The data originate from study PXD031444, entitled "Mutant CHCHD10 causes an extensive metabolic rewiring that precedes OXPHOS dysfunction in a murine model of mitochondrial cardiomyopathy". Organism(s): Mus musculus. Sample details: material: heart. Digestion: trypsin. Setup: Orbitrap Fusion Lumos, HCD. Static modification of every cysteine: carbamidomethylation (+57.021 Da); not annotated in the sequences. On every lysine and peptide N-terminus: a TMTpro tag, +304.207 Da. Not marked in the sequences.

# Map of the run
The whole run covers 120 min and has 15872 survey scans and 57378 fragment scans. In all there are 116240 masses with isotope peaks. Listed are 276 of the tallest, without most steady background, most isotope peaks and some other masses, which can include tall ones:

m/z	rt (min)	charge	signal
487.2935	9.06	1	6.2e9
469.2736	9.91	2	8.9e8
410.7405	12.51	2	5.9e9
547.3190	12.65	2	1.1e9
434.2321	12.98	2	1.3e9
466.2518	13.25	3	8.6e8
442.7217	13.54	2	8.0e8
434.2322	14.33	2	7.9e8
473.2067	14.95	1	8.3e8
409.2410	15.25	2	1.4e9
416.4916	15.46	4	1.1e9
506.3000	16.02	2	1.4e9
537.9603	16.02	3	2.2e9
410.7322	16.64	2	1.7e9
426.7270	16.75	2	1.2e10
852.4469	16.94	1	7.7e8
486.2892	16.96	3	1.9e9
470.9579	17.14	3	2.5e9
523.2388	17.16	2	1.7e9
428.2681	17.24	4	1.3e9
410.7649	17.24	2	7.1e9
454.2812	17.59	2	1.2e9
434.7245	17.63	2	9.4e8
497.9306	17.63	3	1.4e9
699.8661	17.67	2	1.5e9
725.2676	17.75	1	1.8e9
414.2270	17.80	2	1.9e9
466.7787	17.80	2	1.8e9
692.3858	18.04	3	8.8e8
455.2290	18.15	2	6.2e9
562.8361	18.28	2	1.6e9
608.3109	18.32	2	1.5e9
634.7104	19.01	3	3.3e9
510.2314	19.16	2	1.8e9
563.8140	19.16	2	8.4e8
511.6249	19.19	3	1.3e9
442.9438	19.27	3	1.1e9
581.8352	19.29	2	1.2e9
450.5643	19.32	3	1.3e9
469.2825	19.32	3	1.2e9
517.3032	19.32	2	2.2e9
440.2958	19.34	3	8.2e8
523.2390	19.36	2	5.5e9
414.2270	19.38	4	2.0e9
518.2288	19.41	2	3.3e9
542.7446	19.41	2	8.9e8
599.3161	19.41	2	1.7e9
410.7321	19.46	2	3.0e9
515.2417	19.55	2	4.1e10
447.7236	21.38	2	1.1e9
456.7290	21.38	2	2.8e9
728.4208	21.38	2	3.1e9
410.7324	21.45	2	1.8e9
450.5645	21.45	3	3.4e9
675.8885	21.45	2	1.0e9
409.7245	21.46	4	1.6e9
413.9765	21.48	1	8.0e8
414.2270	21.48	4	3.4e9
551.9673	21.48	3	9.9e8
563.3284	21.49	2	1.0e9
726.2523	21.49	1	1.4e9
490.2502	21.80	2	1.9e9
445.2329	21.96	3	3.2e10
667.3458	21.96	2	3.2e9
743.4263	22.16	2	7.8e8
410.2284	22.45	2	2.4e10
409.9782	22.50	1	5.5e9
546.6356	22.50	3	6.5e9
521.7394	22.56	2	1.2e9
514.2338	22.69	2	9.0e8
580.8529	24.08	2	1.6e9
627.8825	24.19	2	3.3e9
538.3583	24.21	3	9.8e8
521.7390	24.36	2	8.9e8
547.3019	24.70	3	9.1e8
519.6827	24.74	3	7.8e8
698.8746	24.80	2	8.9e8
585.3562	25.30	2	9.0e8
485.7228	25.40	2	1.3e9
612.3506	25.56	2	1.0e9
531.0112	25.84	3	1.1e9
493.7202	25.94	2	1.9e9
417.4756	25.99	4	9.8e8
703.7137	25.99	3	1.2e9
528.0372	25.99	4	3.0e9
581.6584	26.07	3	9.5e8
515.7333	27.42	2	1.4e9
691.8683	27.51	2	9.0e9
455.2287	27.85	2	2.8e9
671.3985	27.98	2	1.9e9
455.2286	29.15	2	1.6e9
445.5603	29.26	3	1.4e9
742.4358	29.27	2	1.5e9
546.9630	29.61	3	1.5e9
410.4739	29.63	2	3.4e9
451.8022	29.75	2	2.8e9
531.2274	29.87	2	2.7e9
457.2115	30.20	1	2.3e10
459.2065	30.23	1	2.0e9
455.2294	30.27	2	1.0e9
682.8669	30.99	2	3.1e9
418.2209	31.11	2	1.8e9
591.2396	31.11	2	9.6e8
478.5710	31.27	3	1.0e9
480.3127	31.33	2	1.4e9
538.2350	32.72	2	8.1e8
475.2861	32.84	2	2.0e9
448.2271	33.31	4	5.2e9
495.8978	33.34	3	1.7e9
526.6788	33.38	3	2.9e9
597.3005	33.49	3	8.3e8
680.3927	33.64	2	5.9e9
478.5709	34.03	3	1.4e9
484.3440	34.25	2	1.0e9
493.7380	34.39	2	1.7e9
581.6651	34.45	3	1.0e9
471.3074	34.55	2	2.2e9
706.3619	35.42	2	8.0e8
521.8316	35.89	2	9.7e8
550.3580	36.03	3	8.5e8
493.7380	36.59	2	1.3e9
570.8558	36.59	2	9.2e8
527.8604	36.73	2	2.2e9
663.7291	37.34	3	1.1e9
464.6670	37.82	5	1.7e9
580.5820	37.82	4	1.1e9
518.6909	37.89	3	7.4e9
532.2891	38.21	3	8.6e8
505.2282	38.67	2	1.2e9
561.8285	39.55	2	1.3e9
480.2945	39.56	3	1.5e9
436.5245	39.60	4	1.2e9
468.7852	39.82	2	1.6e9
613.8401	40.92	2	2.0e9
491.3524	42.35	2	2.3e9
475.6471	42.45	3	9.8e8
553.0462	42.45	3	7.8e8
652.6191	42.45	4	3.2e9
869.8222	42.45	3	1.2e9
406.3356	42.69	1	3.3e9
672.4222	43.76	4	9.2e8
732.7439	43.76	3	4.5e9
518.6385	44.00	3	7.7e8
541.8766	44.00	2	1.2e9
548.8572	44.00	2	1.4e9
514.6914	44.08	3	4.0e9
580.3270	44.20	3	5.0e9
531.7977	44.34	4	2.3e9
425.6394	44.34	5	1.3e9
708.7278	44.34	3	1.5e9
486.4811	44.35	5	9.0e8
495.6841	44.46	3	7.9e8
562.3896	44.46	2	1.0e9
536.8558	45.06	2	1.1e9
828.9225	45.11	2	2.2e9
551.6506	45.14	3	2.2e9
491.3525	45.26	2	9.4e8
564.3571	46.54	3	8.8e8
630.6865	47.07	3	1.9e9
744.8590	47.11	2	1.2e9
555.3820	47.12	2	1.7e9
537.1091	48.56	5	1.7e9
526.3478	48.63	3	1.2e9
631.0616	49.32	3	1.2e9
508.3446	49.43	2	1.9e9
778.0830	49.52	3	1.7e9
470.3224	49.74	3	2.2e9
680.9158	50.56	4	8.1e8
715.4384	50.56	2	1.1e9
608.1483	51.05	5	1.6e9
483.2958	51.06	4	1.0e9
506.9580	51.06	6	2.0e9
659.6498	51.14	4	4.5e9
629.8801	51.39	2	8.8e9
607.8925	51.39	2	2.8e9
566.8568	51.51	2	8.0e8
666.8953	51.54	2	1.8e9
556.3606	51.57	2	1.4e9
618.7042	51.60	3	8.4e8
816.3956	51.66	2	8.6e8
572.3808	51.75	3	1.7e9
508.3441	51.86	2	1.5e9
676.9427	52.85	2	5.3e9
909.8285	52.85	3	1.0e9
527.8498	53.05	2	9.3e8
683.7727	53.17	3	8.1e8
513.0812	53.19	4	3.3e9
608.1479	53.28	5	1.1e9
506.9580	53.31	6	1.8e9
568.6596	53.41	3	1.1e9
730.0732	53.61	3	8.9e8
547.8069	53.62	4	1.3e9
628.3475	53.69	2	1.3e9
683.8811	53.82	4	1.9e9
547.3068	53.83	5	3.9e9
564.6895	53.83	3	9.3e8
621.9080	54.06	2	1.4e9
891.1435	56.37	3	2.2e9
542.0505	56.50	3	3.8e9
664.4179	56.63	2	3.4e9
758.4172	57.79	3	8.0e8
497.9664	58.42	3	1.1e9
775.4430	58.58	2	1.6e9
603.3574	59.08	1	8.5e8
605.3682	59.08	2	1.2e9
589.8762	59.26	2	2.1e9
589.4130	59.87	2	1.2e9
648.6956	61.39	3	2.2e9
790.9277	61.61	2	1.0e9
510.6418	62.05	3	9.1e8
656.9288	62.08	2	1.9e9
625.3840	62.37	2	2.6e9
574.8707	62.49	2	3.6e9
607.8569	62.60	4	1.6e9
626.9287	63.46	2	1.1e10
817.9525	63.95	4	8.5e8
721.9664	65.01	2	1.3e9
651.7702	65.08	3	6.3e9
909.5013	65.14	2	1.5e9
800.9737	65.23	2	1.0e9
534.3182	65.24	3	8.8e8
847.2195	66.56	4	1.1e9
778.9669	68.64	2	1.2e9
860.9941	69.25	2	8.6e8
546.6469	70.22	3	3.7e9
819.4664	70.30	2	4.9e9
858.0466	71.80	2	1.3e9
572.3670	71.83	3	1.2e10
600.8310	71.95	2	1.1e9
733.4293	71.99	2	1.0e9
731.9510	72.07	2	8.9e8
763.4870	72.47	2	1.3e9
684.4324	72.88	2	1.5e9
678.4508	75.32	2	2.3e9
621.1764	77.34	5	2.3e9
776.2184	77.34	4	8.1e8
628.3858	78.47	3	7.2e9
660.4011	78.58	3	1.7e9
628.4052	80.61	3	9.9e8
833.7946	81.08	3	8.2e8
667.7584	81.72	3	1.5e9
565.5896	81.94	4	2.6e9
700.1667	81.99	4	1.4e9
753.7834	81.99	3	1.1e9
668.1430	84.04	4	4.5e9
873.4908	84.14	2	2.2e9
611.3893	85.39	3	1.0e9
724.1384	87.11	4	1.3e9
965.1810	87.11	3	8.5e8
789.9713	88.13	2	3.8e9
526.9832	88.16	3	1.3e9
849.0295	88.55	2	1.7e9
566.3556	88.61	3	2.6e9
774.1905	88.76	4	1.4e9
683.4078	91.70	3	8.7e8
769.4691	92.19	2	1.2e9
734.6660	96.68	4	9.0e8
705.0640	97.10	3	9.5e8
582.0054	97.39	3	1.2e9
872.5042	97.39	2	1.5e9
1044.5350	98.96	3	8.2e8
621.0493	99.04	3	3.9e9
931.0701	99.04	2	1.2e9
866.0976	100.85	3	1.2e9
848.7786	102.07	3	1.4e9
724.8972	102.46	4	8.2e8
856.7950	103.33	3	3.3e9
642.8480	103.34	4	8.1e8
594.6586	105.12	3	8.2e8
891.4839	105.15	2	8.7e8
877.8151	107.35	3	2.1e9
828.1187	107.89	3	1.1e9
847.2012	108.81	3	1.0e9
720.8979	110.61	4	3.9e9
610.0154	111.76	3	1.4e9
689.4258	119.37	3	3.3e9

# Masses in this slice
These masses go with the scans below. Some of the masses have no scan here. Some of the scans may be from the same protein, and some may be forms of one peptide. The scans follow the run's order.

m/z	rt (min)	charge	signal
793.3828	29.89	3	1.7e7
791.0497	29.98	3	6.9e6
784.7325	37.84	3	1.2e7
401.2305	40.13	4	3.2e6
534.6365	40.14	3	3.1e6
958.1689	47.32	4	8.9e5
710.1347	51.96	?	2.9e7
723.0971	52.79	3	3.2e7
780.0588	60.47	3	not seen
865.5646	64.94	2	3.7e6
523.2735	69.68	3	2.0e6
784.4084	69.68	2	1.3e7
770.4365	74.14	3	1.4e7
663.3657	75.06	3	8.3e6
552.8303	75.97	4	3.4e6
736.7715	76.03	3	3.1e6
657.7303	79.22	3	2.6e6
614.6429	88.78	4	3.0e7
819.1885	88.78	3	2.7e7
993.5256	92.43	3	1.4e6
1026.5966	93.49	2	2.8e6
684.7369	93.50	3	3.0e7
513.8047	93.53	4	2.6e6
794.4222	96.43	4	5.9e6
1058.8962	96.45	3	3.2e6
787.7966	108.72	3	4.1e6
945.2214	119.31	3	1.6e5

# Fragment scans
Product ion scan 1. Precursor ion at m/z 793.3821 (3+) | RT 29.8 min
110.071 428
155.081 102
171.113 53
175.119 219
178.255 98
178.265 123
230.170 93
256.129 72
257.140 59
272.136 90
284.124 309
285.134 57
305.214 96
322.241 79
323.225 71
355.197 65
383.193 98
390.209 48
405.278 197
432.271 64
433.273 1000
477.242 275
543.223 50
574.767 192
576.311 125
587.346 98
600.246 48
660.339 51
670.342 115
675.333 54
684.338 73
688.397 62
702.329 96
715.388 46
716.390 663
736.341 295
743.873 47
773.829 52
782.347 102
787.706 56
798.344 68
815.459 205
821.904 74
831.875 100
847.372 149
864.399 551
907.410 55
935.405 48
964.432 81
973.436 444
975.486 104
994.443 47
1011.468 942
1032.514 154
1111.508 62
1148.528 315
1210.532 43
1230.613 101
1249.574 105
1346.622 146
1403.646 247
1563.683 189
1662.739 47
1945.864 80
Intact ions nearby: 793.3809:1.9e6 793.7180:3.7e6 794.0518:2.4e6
Candidates:
#1 QPGEVCGPTHFQCVSTNR [99%]
From: Basement membrane-specific heparan sulfate proteoglycan core protein (Hspg2, Q05793)
Assigned peaks: 110.071 is Imm-H, 155.081 is internal PG, 175.119 is y1, 256.129 is internal GPT, 257.140 is internal HF-28, 272.136 is y2-17, 284.124 is internal PGE, 285.134 is internal HF, 305.214 is tag ion, 383.193 is internal PGEV, 390.209 is y3, 405.278 is a1, 433.273 is b1, 477.242 is y4, 543.223 is internal PGEVC, 574.767 is y9^2+, 576.311 is y5, 587.346 is b3, 600.246 is internal PGEVCG, 675.333 is b10-18^2+, 684.338 is b10^2+, 688.397 is a4, 702.329 is y12^2+, 716.390 is b4, 736.341 is y6, 773.829 is y13-17^2+, 782.347 is y13^2+, 787.706 is precursor-17^3+, 815.459 is b5, 821.904 is b12^2+, 831.875 is y14^2+, 847.372 is y7-17, 864.399 is y7, 964.432 is y17-18^2+, 973.436 is y17^2+, 975.486 is b6, 994.443 is y8-17, 1011.468 is y8, 1032.514 is b7, 1148.528 is y9, 1230.613 is b9, 1249.574 is y10, 1346.622 is y11, 1403.646 is y12, 1563.683 is y13, 1662.739 is y14, 1945.864 is y17

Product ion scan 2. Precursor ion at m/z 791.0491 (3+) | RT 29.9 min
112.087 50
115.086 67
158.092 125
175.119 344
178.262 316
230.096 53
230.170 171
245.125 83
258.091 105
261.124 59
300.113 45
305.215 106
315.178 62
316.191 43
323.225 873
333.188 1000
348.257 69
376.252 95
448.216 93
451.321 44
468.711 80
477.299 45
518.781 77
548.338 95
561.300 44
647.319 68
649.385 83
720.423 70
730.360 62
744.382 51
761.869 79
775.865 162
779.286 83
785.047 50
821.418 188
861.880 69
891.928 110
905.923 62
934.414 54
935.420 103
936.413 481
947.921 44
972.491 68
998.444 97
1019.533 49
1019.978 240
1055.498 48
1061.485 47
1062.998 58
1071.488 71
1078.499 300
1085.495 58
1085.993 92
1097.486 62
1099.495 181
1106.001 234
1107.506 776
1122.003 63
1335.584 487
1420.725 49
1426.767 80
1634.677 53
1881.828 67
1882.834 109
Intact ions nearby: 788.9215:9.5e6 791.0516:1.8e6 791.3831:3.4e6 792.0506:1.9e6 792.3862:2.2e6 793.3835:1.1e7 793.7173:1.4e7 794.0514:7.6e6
Candidates:
#1 ATATACRPCPCPYIDASR [99%]
From: Basement membrane-specific heparan sulfate proteoglycan core protein (Hspg2, Q05793)
Assigned peaks: 112.087 is Imm-R-17, 158.092 is y1-17, 175.119 is y1, 230.096 is internal PC-28, 245.125 is y2-17, 258.091 is internal PC, 261.124 is internal PY, 305.215 is tag ion, 315.178 is y3-18, 333.188 is y3, 348.257 is a1, 376.252 is b1, 448.216 is y4, 477.299 is b2, 518.781 is b7^2+, 548.338 is b3, 561.300 is y5, 647.319 is b9^2+, 649.385 is b4, 720.423 is b5, 775.865 is b11^2+, 785.047 is precursor-18^3+, 821.418 is y7, 861.880 is y14^2+, 905.923 is b13^2+, 947.921 is y16^2+, 998.444 is y17^2+, 1019.533 is b7-17, 1019.978 is b15^2+, 1055.498 is b16^2+, 1078.499 is y9, 1335.584 is y11, 1634.677 is y13-17

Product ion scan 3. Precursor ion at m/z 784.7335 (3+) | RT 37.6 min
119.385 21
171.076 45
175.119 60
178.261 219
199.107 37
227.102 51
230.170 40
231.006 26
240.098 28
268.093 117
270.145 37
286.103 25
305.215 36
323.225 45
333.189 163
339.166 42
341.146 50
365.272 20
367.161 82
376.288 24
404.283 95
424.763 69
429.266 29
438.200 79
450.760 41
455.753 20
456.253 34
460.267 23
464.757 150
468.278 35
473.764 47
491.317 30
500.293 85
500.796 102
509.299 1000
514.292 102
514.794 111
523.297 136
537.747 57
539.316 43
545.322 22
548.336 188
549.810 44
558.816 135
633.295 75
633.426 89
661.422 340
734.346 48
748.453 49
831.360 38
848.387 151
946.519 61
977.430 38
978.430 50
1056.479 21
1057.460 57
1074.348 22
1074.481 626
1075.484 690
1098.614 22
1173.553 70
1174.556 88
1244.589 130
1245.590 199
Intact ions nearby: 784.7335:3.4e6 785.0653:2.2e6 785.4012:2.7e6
Candidates:
#1 LSGISMDVAVPENTGQDSAR at M+1 [90%]
From: Basement membrane-specific heparan sulfate proteoglycan core protein (Hspg2, Q05793)
Assigned peaks: 175.119 is y1, 305.215 is tag ion, 333.189 is y3, 341.146 is internal PEN, 537.747 is y10^2+, 633.295 is y6, 734.346 is y7, 831.360 is y8-17, 848.387 is y8, 977.430 is y9, 978.430 is y9 iso1, 1056.479 is y10-18, 1057.460 is y10-17, 1074.481 is y10, 1075.484 is y10 iso1, 1173.553 is y11, 1174.556 is y11 iso1, 1244.589 is y12, 1245.590 is y12 iso1

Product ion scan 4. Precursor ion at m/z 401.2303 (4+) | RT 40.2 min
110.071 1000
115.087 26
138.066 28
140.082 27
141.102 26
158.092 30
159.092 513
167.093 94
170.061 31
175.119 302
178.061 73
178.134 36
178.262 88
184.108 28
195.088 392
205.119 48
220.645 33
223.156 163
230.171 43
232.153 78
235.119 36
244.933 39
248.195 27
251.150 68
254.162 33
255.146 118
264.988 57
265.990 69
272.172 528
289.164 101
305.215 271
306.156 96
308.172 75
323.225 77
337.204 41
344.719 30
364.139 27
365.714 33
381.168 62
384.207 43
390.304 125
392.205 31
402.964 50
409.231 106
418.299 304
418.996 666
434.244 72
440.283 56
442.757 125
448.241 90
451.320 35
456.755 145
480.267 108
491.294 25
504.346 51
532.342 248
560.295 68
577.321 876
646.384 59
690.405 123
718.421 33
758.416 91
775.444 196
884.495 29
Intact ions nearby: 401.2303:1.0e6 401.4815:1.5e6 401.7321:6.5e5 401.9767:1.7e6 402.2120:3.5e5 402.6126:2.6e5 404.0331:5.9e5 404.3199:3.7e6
Candidates:
#1 LNWGHIPAHPR [99%]
From: Basement membrane-specific heparan sulfate proteoglycan core protein (Hspg2, Q05793)
Assigned peaks: 110.071 is Imm-H, 158.092 is y1-17, 159.092 is Imm-W, 167.093 is internal GH-28, 175.119 is y1, 195.088 is internal GH, 205.119 is y3^2+, 223.156 is internal HI-28, 235.119 is internal HP, 251.150 is internal HI, 254.162 is y2-18, 255.146 is y2-17, 272.172 is y2, 289.164 is y5^2+, 305.215 is tag ion, 306.156 is internal PAH, 308.172 is internal GHI, 381.168 is internal WGH, 390.304 is a1, 392.205 is y3-17, 409.231 is y3, 418.299 is b1, 448.241 is b5-17^2+, 456.755 is b5^2+, 480.267 is y4, 504.346 is a2, 532.342 is b2, 560.295 is y5-17, 577.321 is y5, 690.405 is y6, 718.421 is b3, 758.416 is b4-17, 775.444 is b4

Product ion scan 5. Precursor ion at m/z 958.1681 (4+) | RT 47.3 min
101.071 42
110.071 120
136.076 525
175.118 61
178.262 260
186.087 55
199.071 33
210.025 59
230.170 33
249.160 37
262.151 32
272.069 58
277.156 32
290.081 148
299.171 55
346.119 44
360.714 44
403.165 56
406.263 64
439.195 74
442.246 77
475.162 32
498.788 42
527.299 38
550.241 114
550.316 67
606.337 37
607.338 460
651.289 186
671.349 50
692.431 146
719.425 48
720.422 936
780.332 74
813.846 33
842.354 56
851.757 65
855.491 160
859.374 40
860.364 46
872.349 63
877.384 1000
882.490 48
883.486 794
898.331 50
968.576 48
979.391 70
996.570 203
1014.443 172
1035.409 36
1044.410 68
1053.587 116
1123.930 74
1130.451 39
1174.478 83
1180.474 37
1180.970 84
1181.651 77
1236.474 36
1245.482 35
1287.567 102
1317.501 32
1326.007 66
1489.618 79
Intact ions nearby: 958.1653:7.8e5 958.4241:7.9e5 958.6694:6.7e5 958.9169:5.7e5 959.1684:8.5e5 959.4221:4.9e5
Candidates:
#1 TGSGLYLGQCELCECNGHSDLCHPETGACSR [99%]
From: Basement membrane-specific heparan sulfate proteoglycan core protein (Hspg2, Q05793)
Assigned peaks: 101.071 is Imm-Q, 110.071 is Imm-H, 136.076 is Imm-Y, 175.118 is y1, 186.087 is internal GQ, 249.160 is internal LY-28, 262.151 is y2, 272.069 is internal CE-18, 277.156 is internal LY, 290.081 is internal CE, 299.171 is internal LGQ, 346.119 is internal GQC, 403.165 is internal CEL, 406.263 is b1, 439.195 is y8^2+, 475.162 is internal GQCE, 550.241 is y5, 550.316 is b3, 607.338 is b4, 651.289 is y6, 692.431 is a5, 720.422 is b5, 780.332 is y7, 813.846 is y14^2+, 842.354 is y15^2+, 855.491 is a6, 859.374 is y8-18, 860.364 is y8-17, 877.384 is y8, 883.486 is b6, 968.576 is a7, 979.391 is y17^2+, 996.570 is b7, 1014.443 is y9, 1053.587 is b8, 1123.930 is y19^2+, 1174.478 is y10, 1180.474 is y20^2+, 1180.970 is y20^2+ iso1, 1181.651 is b9, 1236.474 is y21-17^2+, 1287.567 is y11, 1489.618 is y13

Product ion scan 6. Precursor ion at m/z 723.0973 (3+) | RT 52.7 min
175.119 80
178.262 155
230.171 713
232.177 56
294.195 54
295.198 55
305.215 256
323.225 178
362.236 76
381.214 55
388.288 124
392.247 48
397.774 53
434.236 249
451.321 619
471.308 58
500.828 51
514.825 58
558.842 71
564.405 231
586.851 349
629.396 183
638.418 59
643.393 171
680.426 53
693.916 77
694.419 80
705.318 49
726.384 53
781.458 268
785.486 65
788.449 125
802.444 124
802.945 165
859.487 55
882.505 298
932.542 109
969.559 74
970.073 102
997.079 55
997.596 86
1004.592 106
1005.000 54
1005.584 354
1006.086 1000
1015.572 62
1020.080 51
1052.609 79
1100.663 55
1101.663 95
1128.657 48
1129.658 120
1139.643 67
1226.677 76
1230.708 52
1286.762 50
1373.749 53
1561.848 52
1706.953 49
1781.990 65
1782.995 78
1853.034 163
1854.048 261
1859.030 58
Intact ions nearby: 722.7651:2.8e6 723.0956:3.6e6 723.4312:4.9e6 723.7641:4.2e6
Candidates:
#1 GKFSSGITGCIK [99%]
From: Basement membrane-specific heparan sulfate proteoglycan core protein (Hspg2, Q05793)
Assigned peaks: 305.215 is tag ion, 362.236 is b1, 397.774 is b2^2+, 451.321 is y1, 471.308 is b3^2+, 514.825 is b4^2+, 564.405 is y2, 586.851 is b6^2+, 643.393 is b7^2+, 693.916 is b8^2+, 694.419 is b8^2+ iso1, 781.458 is y4, 802.444 is b10^2+, 802.945 is b10^2+ iso1, 882.505 is y5, 1052.609 is y7, 1139.643 is y8, 1226.677 is y9, 1373.749 is y10

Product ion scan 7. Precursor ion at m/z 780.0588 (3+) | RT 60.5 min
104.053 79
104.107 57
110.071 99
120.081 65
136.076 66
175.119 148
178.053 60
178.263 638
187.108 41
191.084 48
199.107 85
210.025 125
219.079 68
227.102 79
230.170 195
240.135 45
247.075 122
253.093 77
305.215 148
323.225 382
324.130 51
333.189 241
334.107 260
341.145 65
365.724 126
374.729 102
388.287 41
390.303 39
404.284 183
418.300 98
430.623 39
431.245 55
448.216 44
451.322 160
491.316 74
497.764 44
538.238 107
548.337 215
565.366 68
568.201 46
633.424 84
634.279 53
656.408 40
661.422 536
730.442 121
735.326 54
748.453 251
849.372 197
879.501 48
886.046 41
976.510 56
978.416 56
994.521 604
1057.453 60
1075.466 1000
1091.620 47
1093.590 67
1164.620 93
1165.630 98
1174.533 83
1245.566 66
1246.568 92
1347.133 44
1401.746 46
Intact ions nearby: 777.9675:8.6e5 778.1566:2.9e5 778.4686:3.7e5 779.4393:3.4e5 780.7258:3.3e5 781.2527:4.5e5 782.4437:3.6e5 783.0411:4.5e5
Candidates:
#1 VSGISMDVAVPENTGQ[Deamidated]DSAR [95%]
From: a variant or close relative of Basement membrane-specific heparan sulfate proteoglycan core protein (Hspg2, Q05793)
Assigned peaks: 104.053 is Imm-M, 175.119 is y1, 191.084 is internal SM-28, 199.107 is internal PE-28, 219.079 is internal SM, 227.102 is internal PE, 247.075 is internal MD, 305.215 is tag ion, 333.189 is y3, 334.107 is internal SMD, 341.145 is internal PEN, 404.284 is b1, 448.216 is y4, 491.316 is b2, 538.238 is y10^2+, 548.337 is b3, 633.424 is a4, 634.279 is y6, 661.422 is b4, 730.442 is b5-18, 735.326 is y7, 748.453 is b5, 849.372 is y8, 879.501 is b6, 976.510 is b7-18, 978.416 is y9, 994.521 is b7, 1057.453 is y10-18, 1075.466 is y10, 1093.590 is b8, 1164.620 is b9, 1165.630 is b9 iso1, 1174.533 is y11, 1245.566 is y12, 1246.568 is y12 iso1

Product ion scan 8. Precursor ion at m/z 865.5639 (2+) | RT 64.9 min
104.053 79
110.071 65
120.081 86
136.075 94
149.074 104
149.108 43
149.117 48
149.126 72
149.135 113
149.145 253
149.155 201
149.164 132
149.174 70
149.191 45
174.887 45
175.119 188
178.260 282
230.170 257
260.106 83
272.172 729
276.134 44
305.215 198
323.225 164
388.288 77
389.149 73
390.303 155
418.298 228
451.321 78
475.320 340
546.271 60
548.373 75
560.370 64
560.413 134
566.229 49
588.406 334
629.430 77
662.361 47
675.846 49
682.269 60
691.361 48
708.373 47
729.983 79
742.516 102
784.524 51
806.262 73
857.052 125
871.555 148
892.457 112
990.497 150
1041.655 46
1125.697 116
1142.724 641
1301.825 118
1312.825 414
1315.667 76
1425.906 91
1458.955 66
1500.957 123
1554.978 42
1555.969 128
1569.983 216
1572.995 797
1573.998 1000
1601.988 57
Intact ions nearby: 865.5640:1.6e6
Candidates:
#1 LGIPVKLEPR [99%]
From: Basement membrane-specific heparan sulfate proteoglycan core protein (Hspg2, Q05793)
Assigned peaks: 175.119 is y1, 272.172 is y2, 305.215 is tag ion, 390.303 is a1, 418.298 is b1, 475.320 is b2, 560.413 is a3, 588.406 is b3, 629.430 is internal PVK, 729.983 is b8^2+, 742.516 is internal IPVK, 784.524 is b5, 857.052 is precursor-17^2+, 871.555 is internal PVKLE, 1125.697 is y7-17, 1142.724 is y7, 1312.825 is y9, 1458.955 is b8

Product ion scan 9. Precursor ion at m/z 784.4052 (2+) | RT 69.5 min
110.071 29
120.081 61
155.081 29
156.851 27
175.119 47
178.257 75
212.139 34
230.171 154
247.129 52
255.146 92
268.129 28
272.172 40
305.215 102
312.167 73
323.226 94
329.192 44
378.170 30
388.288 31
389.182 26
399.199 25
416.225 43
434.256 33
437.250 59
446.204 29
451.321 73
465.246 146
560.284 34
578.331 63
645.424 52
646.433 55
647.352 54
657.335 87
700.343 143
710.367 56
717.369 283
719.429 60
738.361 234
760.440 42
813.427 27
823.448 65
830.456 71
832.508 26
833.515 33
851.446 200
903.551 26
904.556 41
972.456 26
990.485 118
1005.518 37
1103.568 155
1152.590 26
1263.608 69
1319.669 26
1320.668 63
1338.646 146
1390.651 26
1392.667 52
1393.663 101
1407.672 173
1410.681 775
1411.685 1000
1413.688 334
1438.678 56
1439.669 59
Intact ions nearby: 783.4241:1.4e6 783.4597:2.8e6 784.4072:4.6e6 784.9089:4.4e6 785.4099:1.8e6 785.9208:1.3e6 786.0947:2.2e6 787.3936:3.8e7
Candidates:
#1 CLCLPGFSGPR [99%]
From: Basement membrane-specific heparan sulfate proteoglycan core protein (Hspg2, Q05793)
Assigned peaks: 120.081 is Imm-F, 175.119 is y1, 255.146 is y2-17, 272.172 is y2, 305.215 is tag ion, 312.167 is y3-17, 329.192 is y3, 389.182 is internal PGFS, 399.199 is y4-17, 416.225 is y4, 437.250 is a1, 446.204 is internal PGFSG, 465.246 is b1, 578.331 is b2, 700.343 is y7-17, 710.367 is a3, 717.369 is y7, 738.361 is b3, 813.427 is y8-17, 823.448 is a4, 830.456 is y8, 851.446 is b4, 990.485 is y9, 1005.518 is b6, 1103.568 is y10, 1152.590 is b7

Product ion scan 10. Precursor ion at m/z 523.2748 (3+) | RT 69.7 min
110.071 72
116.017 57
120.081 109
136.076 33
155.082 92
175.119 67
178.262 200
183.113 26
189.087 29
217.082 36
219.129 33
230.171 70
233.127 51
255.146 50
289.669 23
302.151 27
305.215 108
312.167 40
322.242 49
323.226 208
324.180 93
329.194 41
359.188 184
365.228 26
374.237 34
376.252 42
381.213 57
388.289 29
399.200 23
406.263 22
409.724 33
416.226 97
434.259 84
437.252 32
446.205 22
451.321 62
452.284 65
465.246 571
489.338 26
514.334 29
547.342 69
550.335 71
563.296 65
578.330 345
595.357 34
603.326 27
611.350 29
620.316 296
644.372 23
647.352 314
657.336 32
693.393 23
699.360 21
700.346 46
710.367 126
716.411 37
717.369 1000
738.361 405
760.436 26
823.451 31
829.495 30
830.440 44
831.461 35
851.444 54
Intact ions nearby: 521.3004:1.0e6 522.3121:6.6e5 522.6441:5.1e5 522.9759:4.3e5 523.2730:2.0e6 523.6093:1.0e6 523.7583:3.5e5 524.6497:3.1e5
Same neutral mass as scan 9, in a different charge state and at about the same time. Shared peaks include that scan's b1, b2, b3, b4, y1, y3, y4 and y7.
Candidates:
#1 CLCLPGFSGPR [99%]
From: Basement membrane-specific heparan sulfate proteoglycan core protein (Hspg2, Q05793)
Assigned peaks: 120.081 is Imm-F, 155.082 is internal PG, 175.119 is y1, 255.146 is y2-17, 302.151 is y6-17^2+, 305.215 is tag ion, 312.167 is y3-17, 329.194 is y3, 359.188 is y7^2+, 399.200 is y4-17, 416.226 is y4, 437.252 is a1, 446.205 is internal PGFSG, 465.246 is b1, 550.335 is a2, 563.296 is y5, 578.330 is b2, 620.316 is y6, 699.360 is y7-18, 700.346 is y7-17, 710.367 is a3, 717.369 is y7, 738.361 is b3, 823.451 is a4, 851.444 is b4

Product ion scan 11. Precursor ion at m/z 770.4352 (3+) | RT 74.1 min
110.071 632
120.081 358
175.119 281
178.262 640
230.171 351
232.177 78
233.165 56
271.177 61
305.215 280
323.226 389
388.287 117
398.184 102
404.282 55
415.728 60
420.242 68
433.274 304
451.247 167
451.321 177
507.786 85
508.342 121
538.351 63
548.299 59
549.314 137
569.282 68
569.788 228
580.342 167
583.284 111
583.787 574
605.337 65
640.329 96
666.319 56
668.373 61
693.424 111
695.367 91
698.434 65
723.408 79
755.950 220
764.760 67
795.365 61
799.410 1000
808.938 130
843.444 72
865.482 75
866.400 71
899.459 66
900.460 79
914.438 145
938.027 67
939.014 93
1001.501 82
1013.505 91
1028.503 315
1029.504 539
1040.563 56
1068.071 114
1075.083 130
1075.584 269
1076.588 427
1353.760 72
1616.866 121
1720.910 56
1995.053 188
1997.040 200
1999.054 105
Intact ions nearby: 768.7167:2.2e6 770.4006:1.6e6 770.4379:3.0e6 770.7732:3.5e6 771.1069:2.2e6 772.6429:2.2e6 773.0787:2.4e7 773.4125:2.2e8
Candidates:
#1 QFLGNKVDSYGGFLR [99%]
From: Basement membrane-specific heparan sulfate proteoglycan core protein (Hspg2, Q05793)
Assigned peaks: 120.081 is Imm-F, 175.119 is y1, 271.177 is y2-17, 305.215 is tag ion, 433.274 is b1, 549.314 is y5, 580.342 is b2, 693.424 is b3, 698.434 is b7^2+, 723.408 is y10^2+, 755.950 is b8^2+, 764.760 is precursor-17^3+, 799.410 is y7, 808.938 is y12^2+, 865.482 is y13^2+, 914.438 is y8, 939.014 is y14^2+, 1013.505 is y9, 1616.866 is y12

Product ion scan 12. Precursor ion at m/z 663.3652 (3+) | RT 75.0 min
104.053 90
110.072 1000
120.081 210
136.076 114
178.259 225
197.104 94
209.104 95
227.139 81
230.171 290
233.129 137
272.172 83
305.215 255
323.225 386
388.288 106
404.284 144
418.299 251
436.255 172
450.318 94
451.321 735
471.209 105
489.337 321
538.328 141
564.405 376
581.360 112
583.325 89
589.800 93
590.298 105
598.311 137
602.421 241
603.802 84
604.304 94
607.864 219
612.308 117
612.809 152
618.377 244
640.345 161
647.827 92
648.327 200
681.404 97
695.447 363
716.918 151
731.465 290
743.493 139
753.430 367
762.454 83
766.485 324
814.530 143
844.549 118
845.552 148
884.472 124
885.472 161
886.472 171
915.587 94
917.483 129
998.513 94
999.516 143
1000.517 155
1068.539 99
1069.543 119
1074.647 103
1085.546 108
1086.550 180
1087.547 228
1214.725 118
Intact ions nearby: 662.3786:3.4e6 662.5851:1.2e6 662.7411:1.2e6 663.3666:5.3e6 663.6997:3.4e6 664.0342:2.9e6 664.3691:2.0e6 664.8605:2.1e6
Candidates:
#1 MFGLMNSHAMLK [99%]
From: Basement membrane-specific heparan sulfate proteoglycan core protein (Hspg2, Q05793)
Assigned peaks: 104.053 is Imm-M, 110.072 is Imm-H, 120.081 is Imm-F, 305.215 is tag ion, 436.255 is b1, 451.321 is y1, 564.405 is y2, 583.325 is b2, 640.345 is b3, 695.447 is y3, 753.430 is b4, 766.485 is y4, 884.472 is b5, 998.513 is b6, 1085.546 is b7

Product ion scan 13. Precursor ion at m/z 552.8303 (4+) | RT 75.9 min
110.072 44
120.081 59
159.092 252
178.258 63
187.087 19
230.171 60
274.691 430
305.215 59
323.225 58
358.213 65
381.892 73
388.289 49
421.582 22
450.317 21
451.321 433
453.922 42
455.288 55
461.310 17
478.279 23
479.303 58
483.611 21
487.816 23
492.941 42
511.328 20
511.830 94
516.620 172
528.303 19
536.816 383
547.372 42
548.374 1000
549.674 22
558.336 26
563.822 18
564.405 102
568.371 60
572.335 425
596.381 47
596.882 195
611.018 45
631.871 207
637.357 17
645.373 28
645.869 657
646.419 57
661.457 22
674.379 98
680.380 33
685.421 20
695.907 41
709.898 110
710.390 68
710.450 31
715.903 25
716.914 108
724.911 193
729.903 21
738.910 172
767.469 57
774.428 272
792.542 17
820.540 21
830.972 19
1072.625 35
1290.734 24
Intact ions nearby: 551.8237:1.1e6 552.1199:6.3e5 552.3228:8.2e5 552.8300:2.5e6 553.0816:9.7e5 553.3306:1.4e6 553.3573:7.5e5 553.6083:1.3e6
Candidates:
#1 RFLVHDAFWALPK [99%]
From: Basement membrane-specific heparan sulfate proteoglycan core protein (Hspg2, Q05793)
Assigned peaks: 110.072 is Imm-H, 120.081 is Imm-F, 159.092 is Imm-W, 274.691 is y2^2+, 305.215 is tag ion, 358.213 is b6^3+, 381.892 is b7^3+, 451.321 is y1, 479.303 is b5^2+, 492.941 is b9^3+, 516.620 is b10^3+, 528.303 is b6-17^2+, 536.816 is b6^2+, 548.374 is y2, 563.822 is b7-17^2+, 572.335 is b7^2+, 637.357 is b8-17^2+, 645.869 is b8^2+, 661.457 is y3, 729.903 is b9-18^2+, 738.910 is b9^2+, 774.428 is b10^2+, 792.542 is a4, 820.540 is b4, 830.972 is b11^2+, 1072.625 is b6, 1290.734 is b8

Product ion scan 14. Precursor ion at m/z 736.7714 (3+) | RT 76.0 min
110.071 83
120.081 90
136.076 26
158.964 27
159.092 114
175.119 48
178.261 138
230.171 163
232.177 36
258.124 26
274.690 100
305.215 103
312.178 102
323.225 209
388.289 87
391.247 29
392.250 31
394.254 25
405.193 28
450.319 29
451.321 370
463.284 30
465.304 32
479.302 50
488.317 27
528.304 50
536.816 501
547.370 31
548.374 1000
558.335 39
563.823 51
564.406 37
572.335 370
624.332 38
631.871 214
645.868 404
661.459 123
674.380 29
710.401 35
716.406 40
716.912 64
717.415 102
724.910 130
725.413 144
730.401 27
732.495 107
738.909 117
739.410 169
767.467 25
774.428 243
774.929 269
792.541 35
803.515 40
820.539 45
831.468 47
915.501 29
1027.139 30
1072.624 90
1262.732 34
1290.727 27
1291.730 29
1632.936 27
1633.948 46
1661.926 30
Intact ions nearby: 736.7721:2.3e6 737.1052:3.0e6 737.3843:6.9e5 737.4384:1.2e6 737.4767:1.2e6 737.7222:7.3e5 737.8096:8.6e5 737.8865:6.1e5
Same neutral mass as scan 13, at another charge and at about the same time. Recurring here: scan 13's b8, b8^2+, b9^2+, b10^2+, y1, y2, y2^2+ and y3.
Candidates:
#1 RFLVHDAFWALPK [99%]
From: Basement membrane-specific heparan sulfate proteoglycan core protein (Hspg2, Q05793)
Assigned peaks: 110.071 is Imm-H, 120.081 is Imm-F, 159.092 is Imm-W, 258.124 is internal WA, 274.690 is y2^2+, 305.215 is tag ion, 405.193 is internal AFW, 451.321 is y1, 479.302 is b5^2+, 528.304 is b6-17^2+, 536.816 is b6^2+, 548.374 is y2, 563.823 is b7-17^2+, 572.335 is b7^2+, 645.868 is b8^2+, 661.459 is y3, 730.401 is b9-17^2+, 732.495 is y4, 738.909 is b9^2+, 739.410 is b9^2+ iso1, 774.428 is b10^2+, 774.929 is b10^2+ iso1, 792.541 is a4, 803.515 is b4-17, 820.539 is b4, 1072.624 is b6, 1262.732 is a8, 1290.727 is b8, 1291.730 is b8 iso1

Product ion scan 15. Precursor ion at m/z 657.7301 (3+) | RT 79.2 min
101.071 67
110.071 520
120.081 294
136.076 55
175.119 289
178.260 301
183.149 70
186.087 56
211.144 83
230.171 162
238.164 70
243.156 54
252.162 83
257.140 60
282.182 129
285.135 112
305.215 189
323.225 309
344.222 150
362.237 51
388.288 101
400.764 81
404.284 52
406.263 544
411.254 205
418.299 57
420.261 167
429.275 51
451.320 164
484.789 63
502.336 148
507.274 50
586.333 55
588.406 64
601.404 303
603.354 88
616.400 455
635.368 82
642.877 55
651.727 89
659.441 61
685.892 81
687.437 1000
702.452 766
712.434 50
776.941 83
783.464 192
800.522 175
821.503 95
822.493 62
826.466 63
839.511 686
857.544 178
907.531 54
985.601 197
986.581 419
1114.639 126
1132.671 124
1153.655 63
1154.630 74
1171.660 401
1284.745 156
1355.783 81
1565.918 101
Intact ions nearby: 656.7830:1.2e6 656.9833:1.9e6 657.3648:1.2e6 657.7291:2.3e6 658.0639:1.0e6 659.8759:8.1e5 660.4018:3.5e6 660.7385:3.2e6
Candidates:
#1 TPLALGQFHTVTLLR [99%]
From: Basement membrane-specific heparan sulfate proteoglycan core protein (Hspg2, Q05793)
Assigned peaks: 101.071 is Imm-Q, 110.071 is Imm-H, 120.081 is Imm-F, 175.119 is y1, 183.149 is internal PL-28, 186.087 is internal GQ, 211.144 is internal PL, 243.156 is y4-17^2+, 257.140 is internal FH-28, 282.182 is internal PLA, 285.135 is internal FH, 305.215 is tag ion, 406.263 is b1, 411.254 is y7-18^2+, 420.261 is y7^2+, 484.789 is y8-18^2+, 502.336 is y4, 586.333 is y10^2+, 588.406 is a3, 601.404 is y5, 616.400 is b3, 635.368 is b9^2+, 642.877 is y11^2+, 651.727 is precursor-18^3+, 659.441 is a4, 685.892 is b10^2+, 687.437 is b4, 702.452 is y6, 776.941 is b12-18^2+, 783.464 is y14^2+, 800.522 is b5, 821.503 is y7-18, 839.511 is y7, 857.544 is b6, 985.601 is b7, 986.581 is y8, 1114.639 is y9, 1132.671 is b8, 1153.655 is y10-18, 1154.630 is y10-17, 1171.660 is y10, 1284.745 is y11, 1355.783 is y12, 1565.918 is y14

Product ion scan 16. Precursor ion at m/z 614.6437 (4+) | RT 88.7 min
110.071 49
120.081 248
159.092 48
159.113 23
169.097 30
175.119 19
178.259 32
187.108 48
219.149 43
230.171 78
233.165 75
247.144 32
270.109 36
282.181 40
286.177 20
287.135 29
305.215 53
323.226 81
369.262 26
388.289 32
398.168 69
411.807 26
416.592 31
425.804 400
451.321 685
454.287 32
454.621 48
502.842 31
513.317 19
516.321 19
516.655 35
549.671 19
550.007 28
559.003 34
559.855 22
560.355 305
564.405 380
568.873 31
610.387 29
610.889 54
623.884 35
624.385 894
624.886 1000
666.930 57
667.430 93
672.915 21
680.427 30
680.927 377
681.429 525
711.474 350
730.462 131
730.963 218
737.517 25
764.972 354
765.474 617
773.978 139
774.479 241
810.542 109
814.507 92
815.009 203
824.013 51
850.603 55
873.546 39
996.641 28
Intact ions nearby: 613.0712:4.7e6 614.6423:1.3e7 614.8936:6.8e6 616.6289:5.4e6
Candidates:
#1 KIPGDQIVSVVFIK [99%]
From: Basement membrane-specific heparan sulfate proteoglycan core protein (Hspg2, Q05793)
Assigned peaks: 120.081 is Imm-F, 159.113 is internal VS-28, 169.097 is internal VS-18, 187.108 is internal VS, 219.149 is internal VF-28, 247.144 is internal VF, 270.109 is internal PGD, 286.177 is internal VSV, 305.215 is tag ion, 369.262 is b1^2+, 398.168 is internal PGDQ, 425.804 is b2^2+, 451.321 is y1, 502.842 is b4^2+, 560.355 is b5^2+, 564.405 is y2, 610.387 is precursor-17^4+, 624.385 is b6^2+, 624.886 is b6^2+ iso1, 680.927 is b7^2+, 681.429 is b7^2+ iso1, 711.474 is y3, 730.462 is b8^2+, 730.963 is b8^2+ iso1, 737.517 is b1, 764.972 is b9-18^2+, 765.474 is b9-18^2+ iso1, 773.978 is b9^2+, 774.479 is b9^2+ iso1, 810.542 is y4, 814.507 is b10-18^2+, 850.603 is b2, 996.641 is y6

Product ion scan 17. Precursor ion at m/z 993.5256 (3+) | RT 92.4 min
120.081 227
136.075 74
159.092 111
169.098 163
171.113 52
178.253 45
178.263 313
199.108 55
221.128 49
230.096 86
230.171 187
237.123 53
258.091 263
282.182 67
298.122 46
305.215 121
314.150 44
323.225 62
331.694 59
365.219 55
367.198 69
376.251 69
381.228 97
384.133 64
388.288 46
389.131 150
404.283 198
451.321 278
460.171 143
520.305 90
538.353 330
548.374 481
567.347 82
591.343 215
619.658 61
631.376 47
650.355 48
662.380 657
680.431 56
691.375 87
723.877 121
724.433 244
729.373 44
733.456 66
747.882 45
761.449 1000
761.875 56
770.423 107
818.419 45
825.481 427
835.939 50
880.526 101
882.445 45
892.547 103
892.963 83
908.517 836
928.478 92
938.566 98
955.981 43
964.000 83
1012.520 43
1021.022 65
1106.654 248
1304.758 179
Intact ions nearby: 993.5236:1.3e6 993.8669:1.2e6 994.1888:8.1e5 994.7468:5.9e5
Candidates:
#1 AGSAAVFPCMASGYPTPAITWSK [99%]
From: Basement membrane-specific heparan sulfate proteoglycan core protein (Hspg2, Q05793)
Assigned peaks: 120.081 is Imm-F, 136.075 is Imm-Y, 159.092 is Imm-W, 169.098 is internal PA, 171.113 is internal AV, 199.108 is internal PT, 230.096 is internal PC-28, 258.091 is internal PC, 282.182 is internal PAI, 305.215 is tag ion, 367.198 is internal PTPA, 376.251 is b1, 389.131 is internal PCM, 451.321 is y1, 460.171 is internal PCMA, 520.305 is b3, 538.353 is y2, 591.343 is b4, 662.380 is b5, 724.433 is y3, 733.456 is a6, 761.449 is b6, 825.481 is y4, 880.526 is a7, 908.517 is b7, 938.566 is y5, 1106.654 is y7, 1304.758 is y9

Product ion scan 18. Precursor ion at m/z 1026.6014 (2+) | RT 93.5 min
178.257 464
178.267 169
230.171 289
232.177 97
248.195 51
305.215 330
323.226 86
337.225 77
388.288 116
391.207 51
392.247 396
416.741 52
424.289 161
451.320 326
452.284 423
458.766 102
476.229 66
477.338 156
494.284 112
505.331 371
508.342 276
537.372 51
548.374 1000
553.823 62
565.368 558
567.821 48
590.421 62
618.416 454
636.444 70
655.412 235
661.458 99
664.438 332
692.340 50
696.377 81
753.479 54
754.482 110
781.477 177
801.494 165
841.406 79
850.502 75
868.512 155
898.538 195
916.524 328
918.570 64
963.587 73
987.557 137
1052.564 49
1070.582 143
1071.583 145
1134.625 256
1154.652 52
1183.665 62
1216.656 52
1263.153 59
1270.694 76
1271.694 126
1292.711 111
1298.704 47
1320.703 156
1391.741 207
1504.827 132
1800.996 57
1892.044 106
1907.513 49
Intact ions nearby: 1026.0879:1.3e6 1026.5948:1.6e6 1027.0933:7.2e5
Compared with scan 13, the neutral mass is about 156.10 Da lighter. Recurring here: scan 13's y1, y2 and y3. Moved by the same mass, divided by the ion's charge: scan 13's b4 to 664.438 (b3 here), b6 to 916.524 (b5 here), b7^2+ to 494.284 (b6^2+ here), b8 to 1134.625 (b7 here), b8^2+ to 567.821 (b7^2+ here).
Candidates:
#1 FLVHDAFWALPK [99%]
From: Basement membrane-specific heparan sulfate proteoglycan core protein (Hspg2, Q05793)
Assigned peaks: 305.215 is tag ion, 424.289 is a1, 451.320 is y1, 452.284 is b1, 476.229 is internal AFWA, 494.284 is b6^2+, 537.372 is a2, 548.374 is y2, 565.368 is b2, 567.821 is b7^2+, 636.444 is a3, 661.458 is y3, 664.438 is b3, 696.377 is b9^2+, 801.494 is b4, 916.524 is b5, 918.570 is y5, 987.557 is b6, 1134.625 is b7, 1292.711 is a8, 1320.703 is b8, 1391.741 is b9, 1504.827 is b10

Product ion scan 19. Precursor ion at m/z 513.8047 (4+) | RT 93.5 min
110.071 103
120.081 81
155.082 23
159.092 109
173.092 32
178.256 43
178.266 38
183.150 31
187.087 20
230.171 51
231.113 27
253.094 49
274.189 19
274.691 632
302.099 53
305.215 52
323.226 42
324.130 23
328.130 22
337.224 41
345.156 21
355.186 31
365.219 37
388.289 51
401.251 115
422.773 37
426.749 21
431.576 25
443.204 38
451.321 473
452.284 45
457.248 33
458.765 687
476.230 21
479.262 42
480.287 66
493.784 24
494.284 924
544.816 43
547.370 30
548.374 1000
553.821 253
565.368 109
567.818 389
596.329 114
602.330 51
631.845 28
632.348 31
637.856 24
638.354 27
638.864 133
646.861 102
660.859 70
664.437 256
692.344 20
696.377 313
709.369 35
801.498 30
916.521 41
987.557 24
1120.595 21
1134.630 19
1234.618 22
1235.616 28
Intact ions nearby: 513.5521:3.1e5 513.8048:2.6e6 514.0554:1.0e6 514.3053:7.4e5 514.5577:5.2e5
The same neutral mass as scan 18, in a different charge state and at about the same time. The peaks in common include scan 18's b5, b6, b6^2+, b7, b7^2+, b9^2+, y1 and y2.
Candidates:
#1 FLVHDAFWALPK [99%]
From: Basement membrane-specific heparan sulfate proteoglycan core protein (Hspg2, Q05793)
Assigned peaks: 110.071 is Imm-H, 120.081 is Imm-F, 159.092 is Imm-W, 253.094 is internal HD, 274.691 is y2^2+, 305.215 is tag ion, 324.130 is internal HDA, 401.251 is b4^2+, 451.321 is y1, 452.284 is b1, 458.765 is b5^2+, 476.230 is internal AFWA, 494.284 is b6^2+, 548.374 is y2, 565.368 is b2, 567.818 is b7^2+, 660.859 is b8^2+, 664.437 is b3, 696.377 is b9^2+, 801.498 is b4, 916.521 is b5, 987.557 is b6, 1134.630 is b7

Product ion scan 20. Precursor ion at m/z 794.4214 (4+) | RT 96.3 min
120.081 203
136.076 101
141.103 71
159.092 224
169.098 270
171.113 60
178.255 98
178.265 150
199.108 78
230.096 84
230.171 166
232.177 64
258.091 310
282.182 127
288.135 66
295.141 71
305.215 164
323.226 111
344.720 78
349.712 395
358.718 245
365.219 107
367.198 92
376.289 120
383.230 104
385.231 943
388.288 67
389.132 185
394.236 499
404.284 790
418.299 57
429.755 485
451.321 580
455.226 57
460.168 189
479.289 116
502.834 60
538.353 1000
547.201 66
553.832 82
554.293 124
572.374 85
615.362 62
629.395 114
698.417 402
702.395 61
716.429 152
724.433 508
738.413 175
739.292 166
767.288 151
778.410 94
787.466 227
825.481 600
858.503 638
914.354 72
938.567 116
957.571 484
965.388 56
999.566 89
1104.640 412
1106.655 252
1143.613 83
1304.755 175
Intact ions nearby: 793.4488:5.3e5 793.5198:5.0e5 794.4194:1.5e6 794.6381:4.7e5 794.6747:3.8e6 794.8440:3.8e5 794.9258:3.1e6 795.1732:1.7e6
Relative to scan 17, this peptide measures about 196.10 Da heavier. Recurring here: scan 17's y1, y2, y3, y4, y5, y7 and y9. Shifted by that mass: scan 17's b6 to 957.571 (b8 here), b7 to 1104.640 (b9 here).
Candidates:
#1 VPAGSAAVFPCMASGYPTPAITWSK [99%]
From: Basement membrane-specific heparan sulfate proteoglycan core protein (Hspg2, Q05793)
Assigned peaks: 120.081 is Imm-F, 136.076 is Imm-Y, 141.103 is internal PA-28, 159.092 is Imm-W, 169.098 is internal PA, 171.113 is internal AV, 199.108 is internal PT, 230.096 is internal PC-28, 258.091 is internal PC, 282.182 is internal PAI, 288.135 is internal TW, 305.215 is tag ion, 367.198 is internal PTPA, 376.289 is a1, 383.230 is internal TPAI, 389.132 is internal PCM, 404.284 is b1, 451.321 is y1, 455.226 is internal PAGSAA, 460.168 is internal PCMA, 538.353 is y2, 547.201 is internal PCMAS, 553.832 is y7^2+, 572.374 is b3, 629.395 is b4, 698.417 is b5-18, 716.429 is b5, 724.433 is y3, 787.466 is b6, 825.481 is y4, 858.503 is b7, 938.567 is y5, 957.571 is b8, 1104.640 is b9, 1106.655 is y7, 1304.755 is y9

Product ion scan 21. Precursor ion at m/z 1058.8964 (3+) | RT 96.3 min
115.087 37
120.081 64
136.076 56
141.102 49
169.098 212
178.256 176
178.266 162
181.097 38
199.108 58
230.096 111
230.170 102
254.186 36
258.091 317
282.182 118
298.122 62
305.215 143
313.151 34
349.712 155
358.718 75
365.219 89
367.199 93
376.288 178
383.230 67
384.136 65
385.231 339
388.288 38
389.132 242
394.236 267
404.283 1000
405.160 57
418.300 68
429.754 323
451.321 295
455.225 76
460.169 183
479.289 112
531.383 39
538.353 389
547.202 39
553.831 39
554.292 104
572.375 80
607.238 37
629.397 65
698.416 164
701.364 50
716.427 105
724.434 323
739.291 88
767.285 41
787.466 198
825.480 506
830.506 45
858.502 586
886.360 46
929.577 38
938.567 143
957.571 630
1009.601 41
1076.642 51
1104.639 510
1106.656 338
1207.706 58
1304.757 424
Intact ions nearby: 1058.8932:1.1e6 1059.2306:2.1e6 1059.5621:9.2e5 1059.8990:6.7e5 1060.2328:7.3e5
Same neutral mass as scan 20, in a different charge state and at about the same time. Recurring here: that scan's y1, y2, y3, y4, y5, y7, y7^2+ and y9.
Candidates:
#1 VPAGSAAVFPCMASGYPTPAITWSK [99%]
From: Basement membrane-specific heparan sulfate proteoglycan core protein (Hspg2, Q05793)
Assigned peaks: 120.081 is Imm-F, 136.076 is Imm-Y, 141.102 is internal PA-28, 169.098 is internal PA, 181.097 is internal PT-18, 199.108 is internal PT, 230.096 is internal PC-28, 258.091 is internal PC, 282.182 is internal PAI, 305.215 is tag ion, 313.151 is internal PAGS, 367.199 is internal PTPA, 376.288 is a1, 383.230 is internal TPAI, 389.132 is internal PCM, 404.283 is b1, 405.160 is internal FPC, 451.321 is y1, 455.225 is internal PAGSAA, 460.169 is internal PCMA, 538.353 is y2, 547.202 is internal PCMAS, 553.831 is y7^2+, 572.375 is b3, 629.397 is b4, 698.416 is b5-18, 716.427 is b5, 724.434 is y3, 787.466 is b6, 825.480 is y4, 830.506 is a7, 858.502 is b7, 929.577 is a8, 938.567 is y5, 957.571 is b8, 1009.601 is y6, 1076.642 is a9, 1104.639 is b9, 1106.656 is y7, 1207.706 is y8, 1304.757 is y9

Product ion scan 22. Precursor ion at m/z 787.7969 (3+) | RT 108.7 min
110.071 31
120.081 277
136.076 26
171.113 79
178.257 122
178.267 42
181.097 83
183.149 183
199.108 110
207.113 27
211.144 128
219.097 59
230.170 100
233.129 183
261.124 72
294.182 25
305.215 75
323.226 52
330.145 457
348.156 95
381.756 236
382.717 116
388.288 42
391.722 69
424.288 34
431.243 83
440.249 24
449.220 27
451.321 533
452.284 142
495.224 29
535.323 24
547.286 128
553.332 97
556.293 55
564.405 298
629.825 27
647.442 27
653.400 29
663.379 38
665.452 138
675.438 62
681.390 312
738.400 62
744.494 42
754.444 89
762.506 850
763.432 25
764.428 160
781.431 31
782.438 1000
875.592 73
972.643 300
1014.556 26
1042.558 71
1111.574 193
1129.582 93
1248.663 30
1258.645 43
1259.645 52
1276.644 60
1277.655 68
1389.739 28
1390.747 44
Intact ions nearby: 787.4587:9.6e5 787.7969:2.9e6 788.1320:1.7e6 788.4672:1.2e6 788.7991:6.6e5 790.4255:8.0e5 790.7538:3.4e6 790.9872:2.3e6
Candidates:
#1 FTQTPYSFLPLPTIK [99%]
From: Basement membrane-specific heparan sulfate proteoglycan core protein (Hspg2, Q05793)
Assigned peaks: 120.081 is Imm-F, 136.076 is Imm-Y, 171.113 is internal TP-28, 181.097 is internal TP-18, 183.149 is internal LP-28, 199.108 is internal TP, 211.144 is internal LP, 233.129 is internal PY-28, 261.124 is internal PY, 305.215 is tag ion, 330.145 is internal PYS-18, 348.156 is internal PYS, 381.756 is y4^2+, 424.288 is a1, 451.321 is y1, 452.284 is b1, 495.224 is internal PYSF, 535.323 is b2-18, 553.332 is b2, 564.405 is y2, 647.442 is y3-18, 653.400 is a3, 663.379 is b3-18, 665.452 is y3, 681.390 is b3, 744.494 is y4-18, 754.444 is a4, 762.506 is y4, 764.428 is b4-18, 782.438 is b4, 875.592 is y5, 972.643 is y6, 1014.556 is a6, 1042.558 is b6, 1111.574 is b7-18, 1129.582 is b7, 1248.663 is a8, 1258.645 is b8-18, 1259.645 is b8-18 iso1, 1276.644 is b8, 1277.655 is b8 iso1, 1389.739 is b9, 1390.747 is b9 iso1

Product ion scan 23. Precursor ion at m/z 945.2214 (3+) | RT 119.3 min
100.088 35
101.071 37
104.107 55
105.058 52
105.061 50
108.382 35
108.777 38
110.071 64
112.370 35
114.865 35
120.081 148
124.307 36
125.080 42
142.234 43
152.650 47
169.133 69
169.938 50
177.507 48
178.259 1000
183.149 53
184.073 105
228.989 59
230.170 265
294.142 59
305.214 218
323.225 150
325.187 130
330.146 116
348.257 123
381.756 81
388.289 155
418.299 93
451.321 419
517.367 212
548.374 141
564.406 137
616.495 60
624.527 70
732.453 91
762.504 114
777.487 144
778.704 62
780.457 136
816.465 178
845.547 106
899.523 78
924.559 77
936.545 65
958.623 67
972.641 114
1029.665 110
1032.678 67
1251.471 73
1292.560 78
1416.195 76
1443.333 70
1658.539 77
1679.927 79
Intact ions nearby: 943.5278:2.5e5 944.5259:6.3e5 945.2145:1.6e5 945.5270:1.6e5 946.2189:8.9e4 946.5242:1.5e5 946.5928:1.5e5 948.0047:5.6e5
Against scan 22, this peptide measures about 472.27 Da heavier. Recurring here: that scan's y1, y2, y4, y4^2+ and y6. Shifted by that mass: that scan's b1 to 924.559 (b5 here).
Candidates:
#1 VIPYFTQTPYSFLPLPTIK [90%]
From: Basement membrane-specific heparan sulfate proteoglycan core protein (Hspg2, Q05793)
Assigned peaks: 101.071 is Imm-Q, 120.081 is Imm-F, 305.214 is tag ion, 381.756 is y4^2+, 451.321 is y1, 517.367 is b2, 564.406 is y2, 762.504 is y4, 777.487 is b4, 924.559 is b5, 972.641 is y6

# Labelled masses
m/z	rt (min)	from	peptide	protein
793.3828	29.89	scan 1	QPGEVCGPTHFQCVSTNR	Hspg2
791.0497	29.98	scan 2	ATATACRPCPCPYIDASR	Hspg2
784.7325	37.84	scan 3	LSGISMDVAVPENTGQDSAR at M+1	Hspg2
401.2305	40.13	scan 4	LNWGHIPAHPR	Hspg2
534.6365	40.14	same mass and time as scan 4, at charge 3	LNWGHIPAHPR	Hspg2
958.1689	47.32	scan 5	TGSGLYLGQCELCECNGHSDLCHPETGACSR	Hspg2
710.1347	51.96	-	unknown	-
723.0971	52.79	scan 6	GKFSSGITGCIK	Hspg2
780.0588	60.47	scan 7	VSGISMDVAVPENTGQ[Deamidated]DSAR	a variant or close relative of Hspg2
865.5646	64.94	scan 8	LGIPVKLEPR	Hspg2
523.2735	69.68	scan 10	CLCLPGFSGPR	Hspg2
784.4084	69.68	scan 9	CLCLPGFSGPR	Hspg2
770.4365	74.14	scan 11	QFLGNKVDSYGGFLR	Hspg2
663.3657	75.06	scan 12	MFGLMNSHAMLK	Hspg2
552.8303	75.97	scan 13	RFLVHDAFWALPK	Hspg2
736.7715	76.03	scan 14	RFLVHDAFWALPK	Hspg2
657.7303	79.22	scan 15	TPLALGQFHTVTLLR	Hspg2
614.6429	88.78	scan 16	KIPGDQIVSVVFIK	Hspg2
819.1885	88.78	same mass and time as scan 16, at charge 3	KIPGDQIVSVVFIK	Hspg2
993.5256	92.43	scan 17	AGSAAVFPCMASGYPTPAITWSK	Hspg2
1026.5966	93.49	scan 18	FLVHDAFWALPK	Hspg2
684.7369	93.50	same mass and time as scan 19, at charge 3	FLVHDAFWALPK	Hspg2
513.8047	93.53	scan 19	FLVHDAFWALPK	Hspg2
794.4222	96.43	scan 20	VPAGSAAVFPCMASGYPTPAITWSK	Hspg2
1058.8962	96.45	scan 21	VPAGSAAVFPCMASGYPTPAITWSK	Hspg2
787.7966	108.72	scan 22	FTQTPYSFLPLPTIK	Hspg2
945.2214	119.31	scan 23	VIPYFTQTPYSFLPLPTIK	Hspg2

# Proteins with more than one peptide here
- Scans 1, 2, 3, 4, 5, 6, 7, 8, 9, 10, 11, 12, 13, 14, 15, 16, 17, 18, 19, 20, 21, 22 and 23: 19 peptides of Basement membrane-specific heparan sulfate proteoglycan core protein (Hspg2, Q05793) or of its close relatives.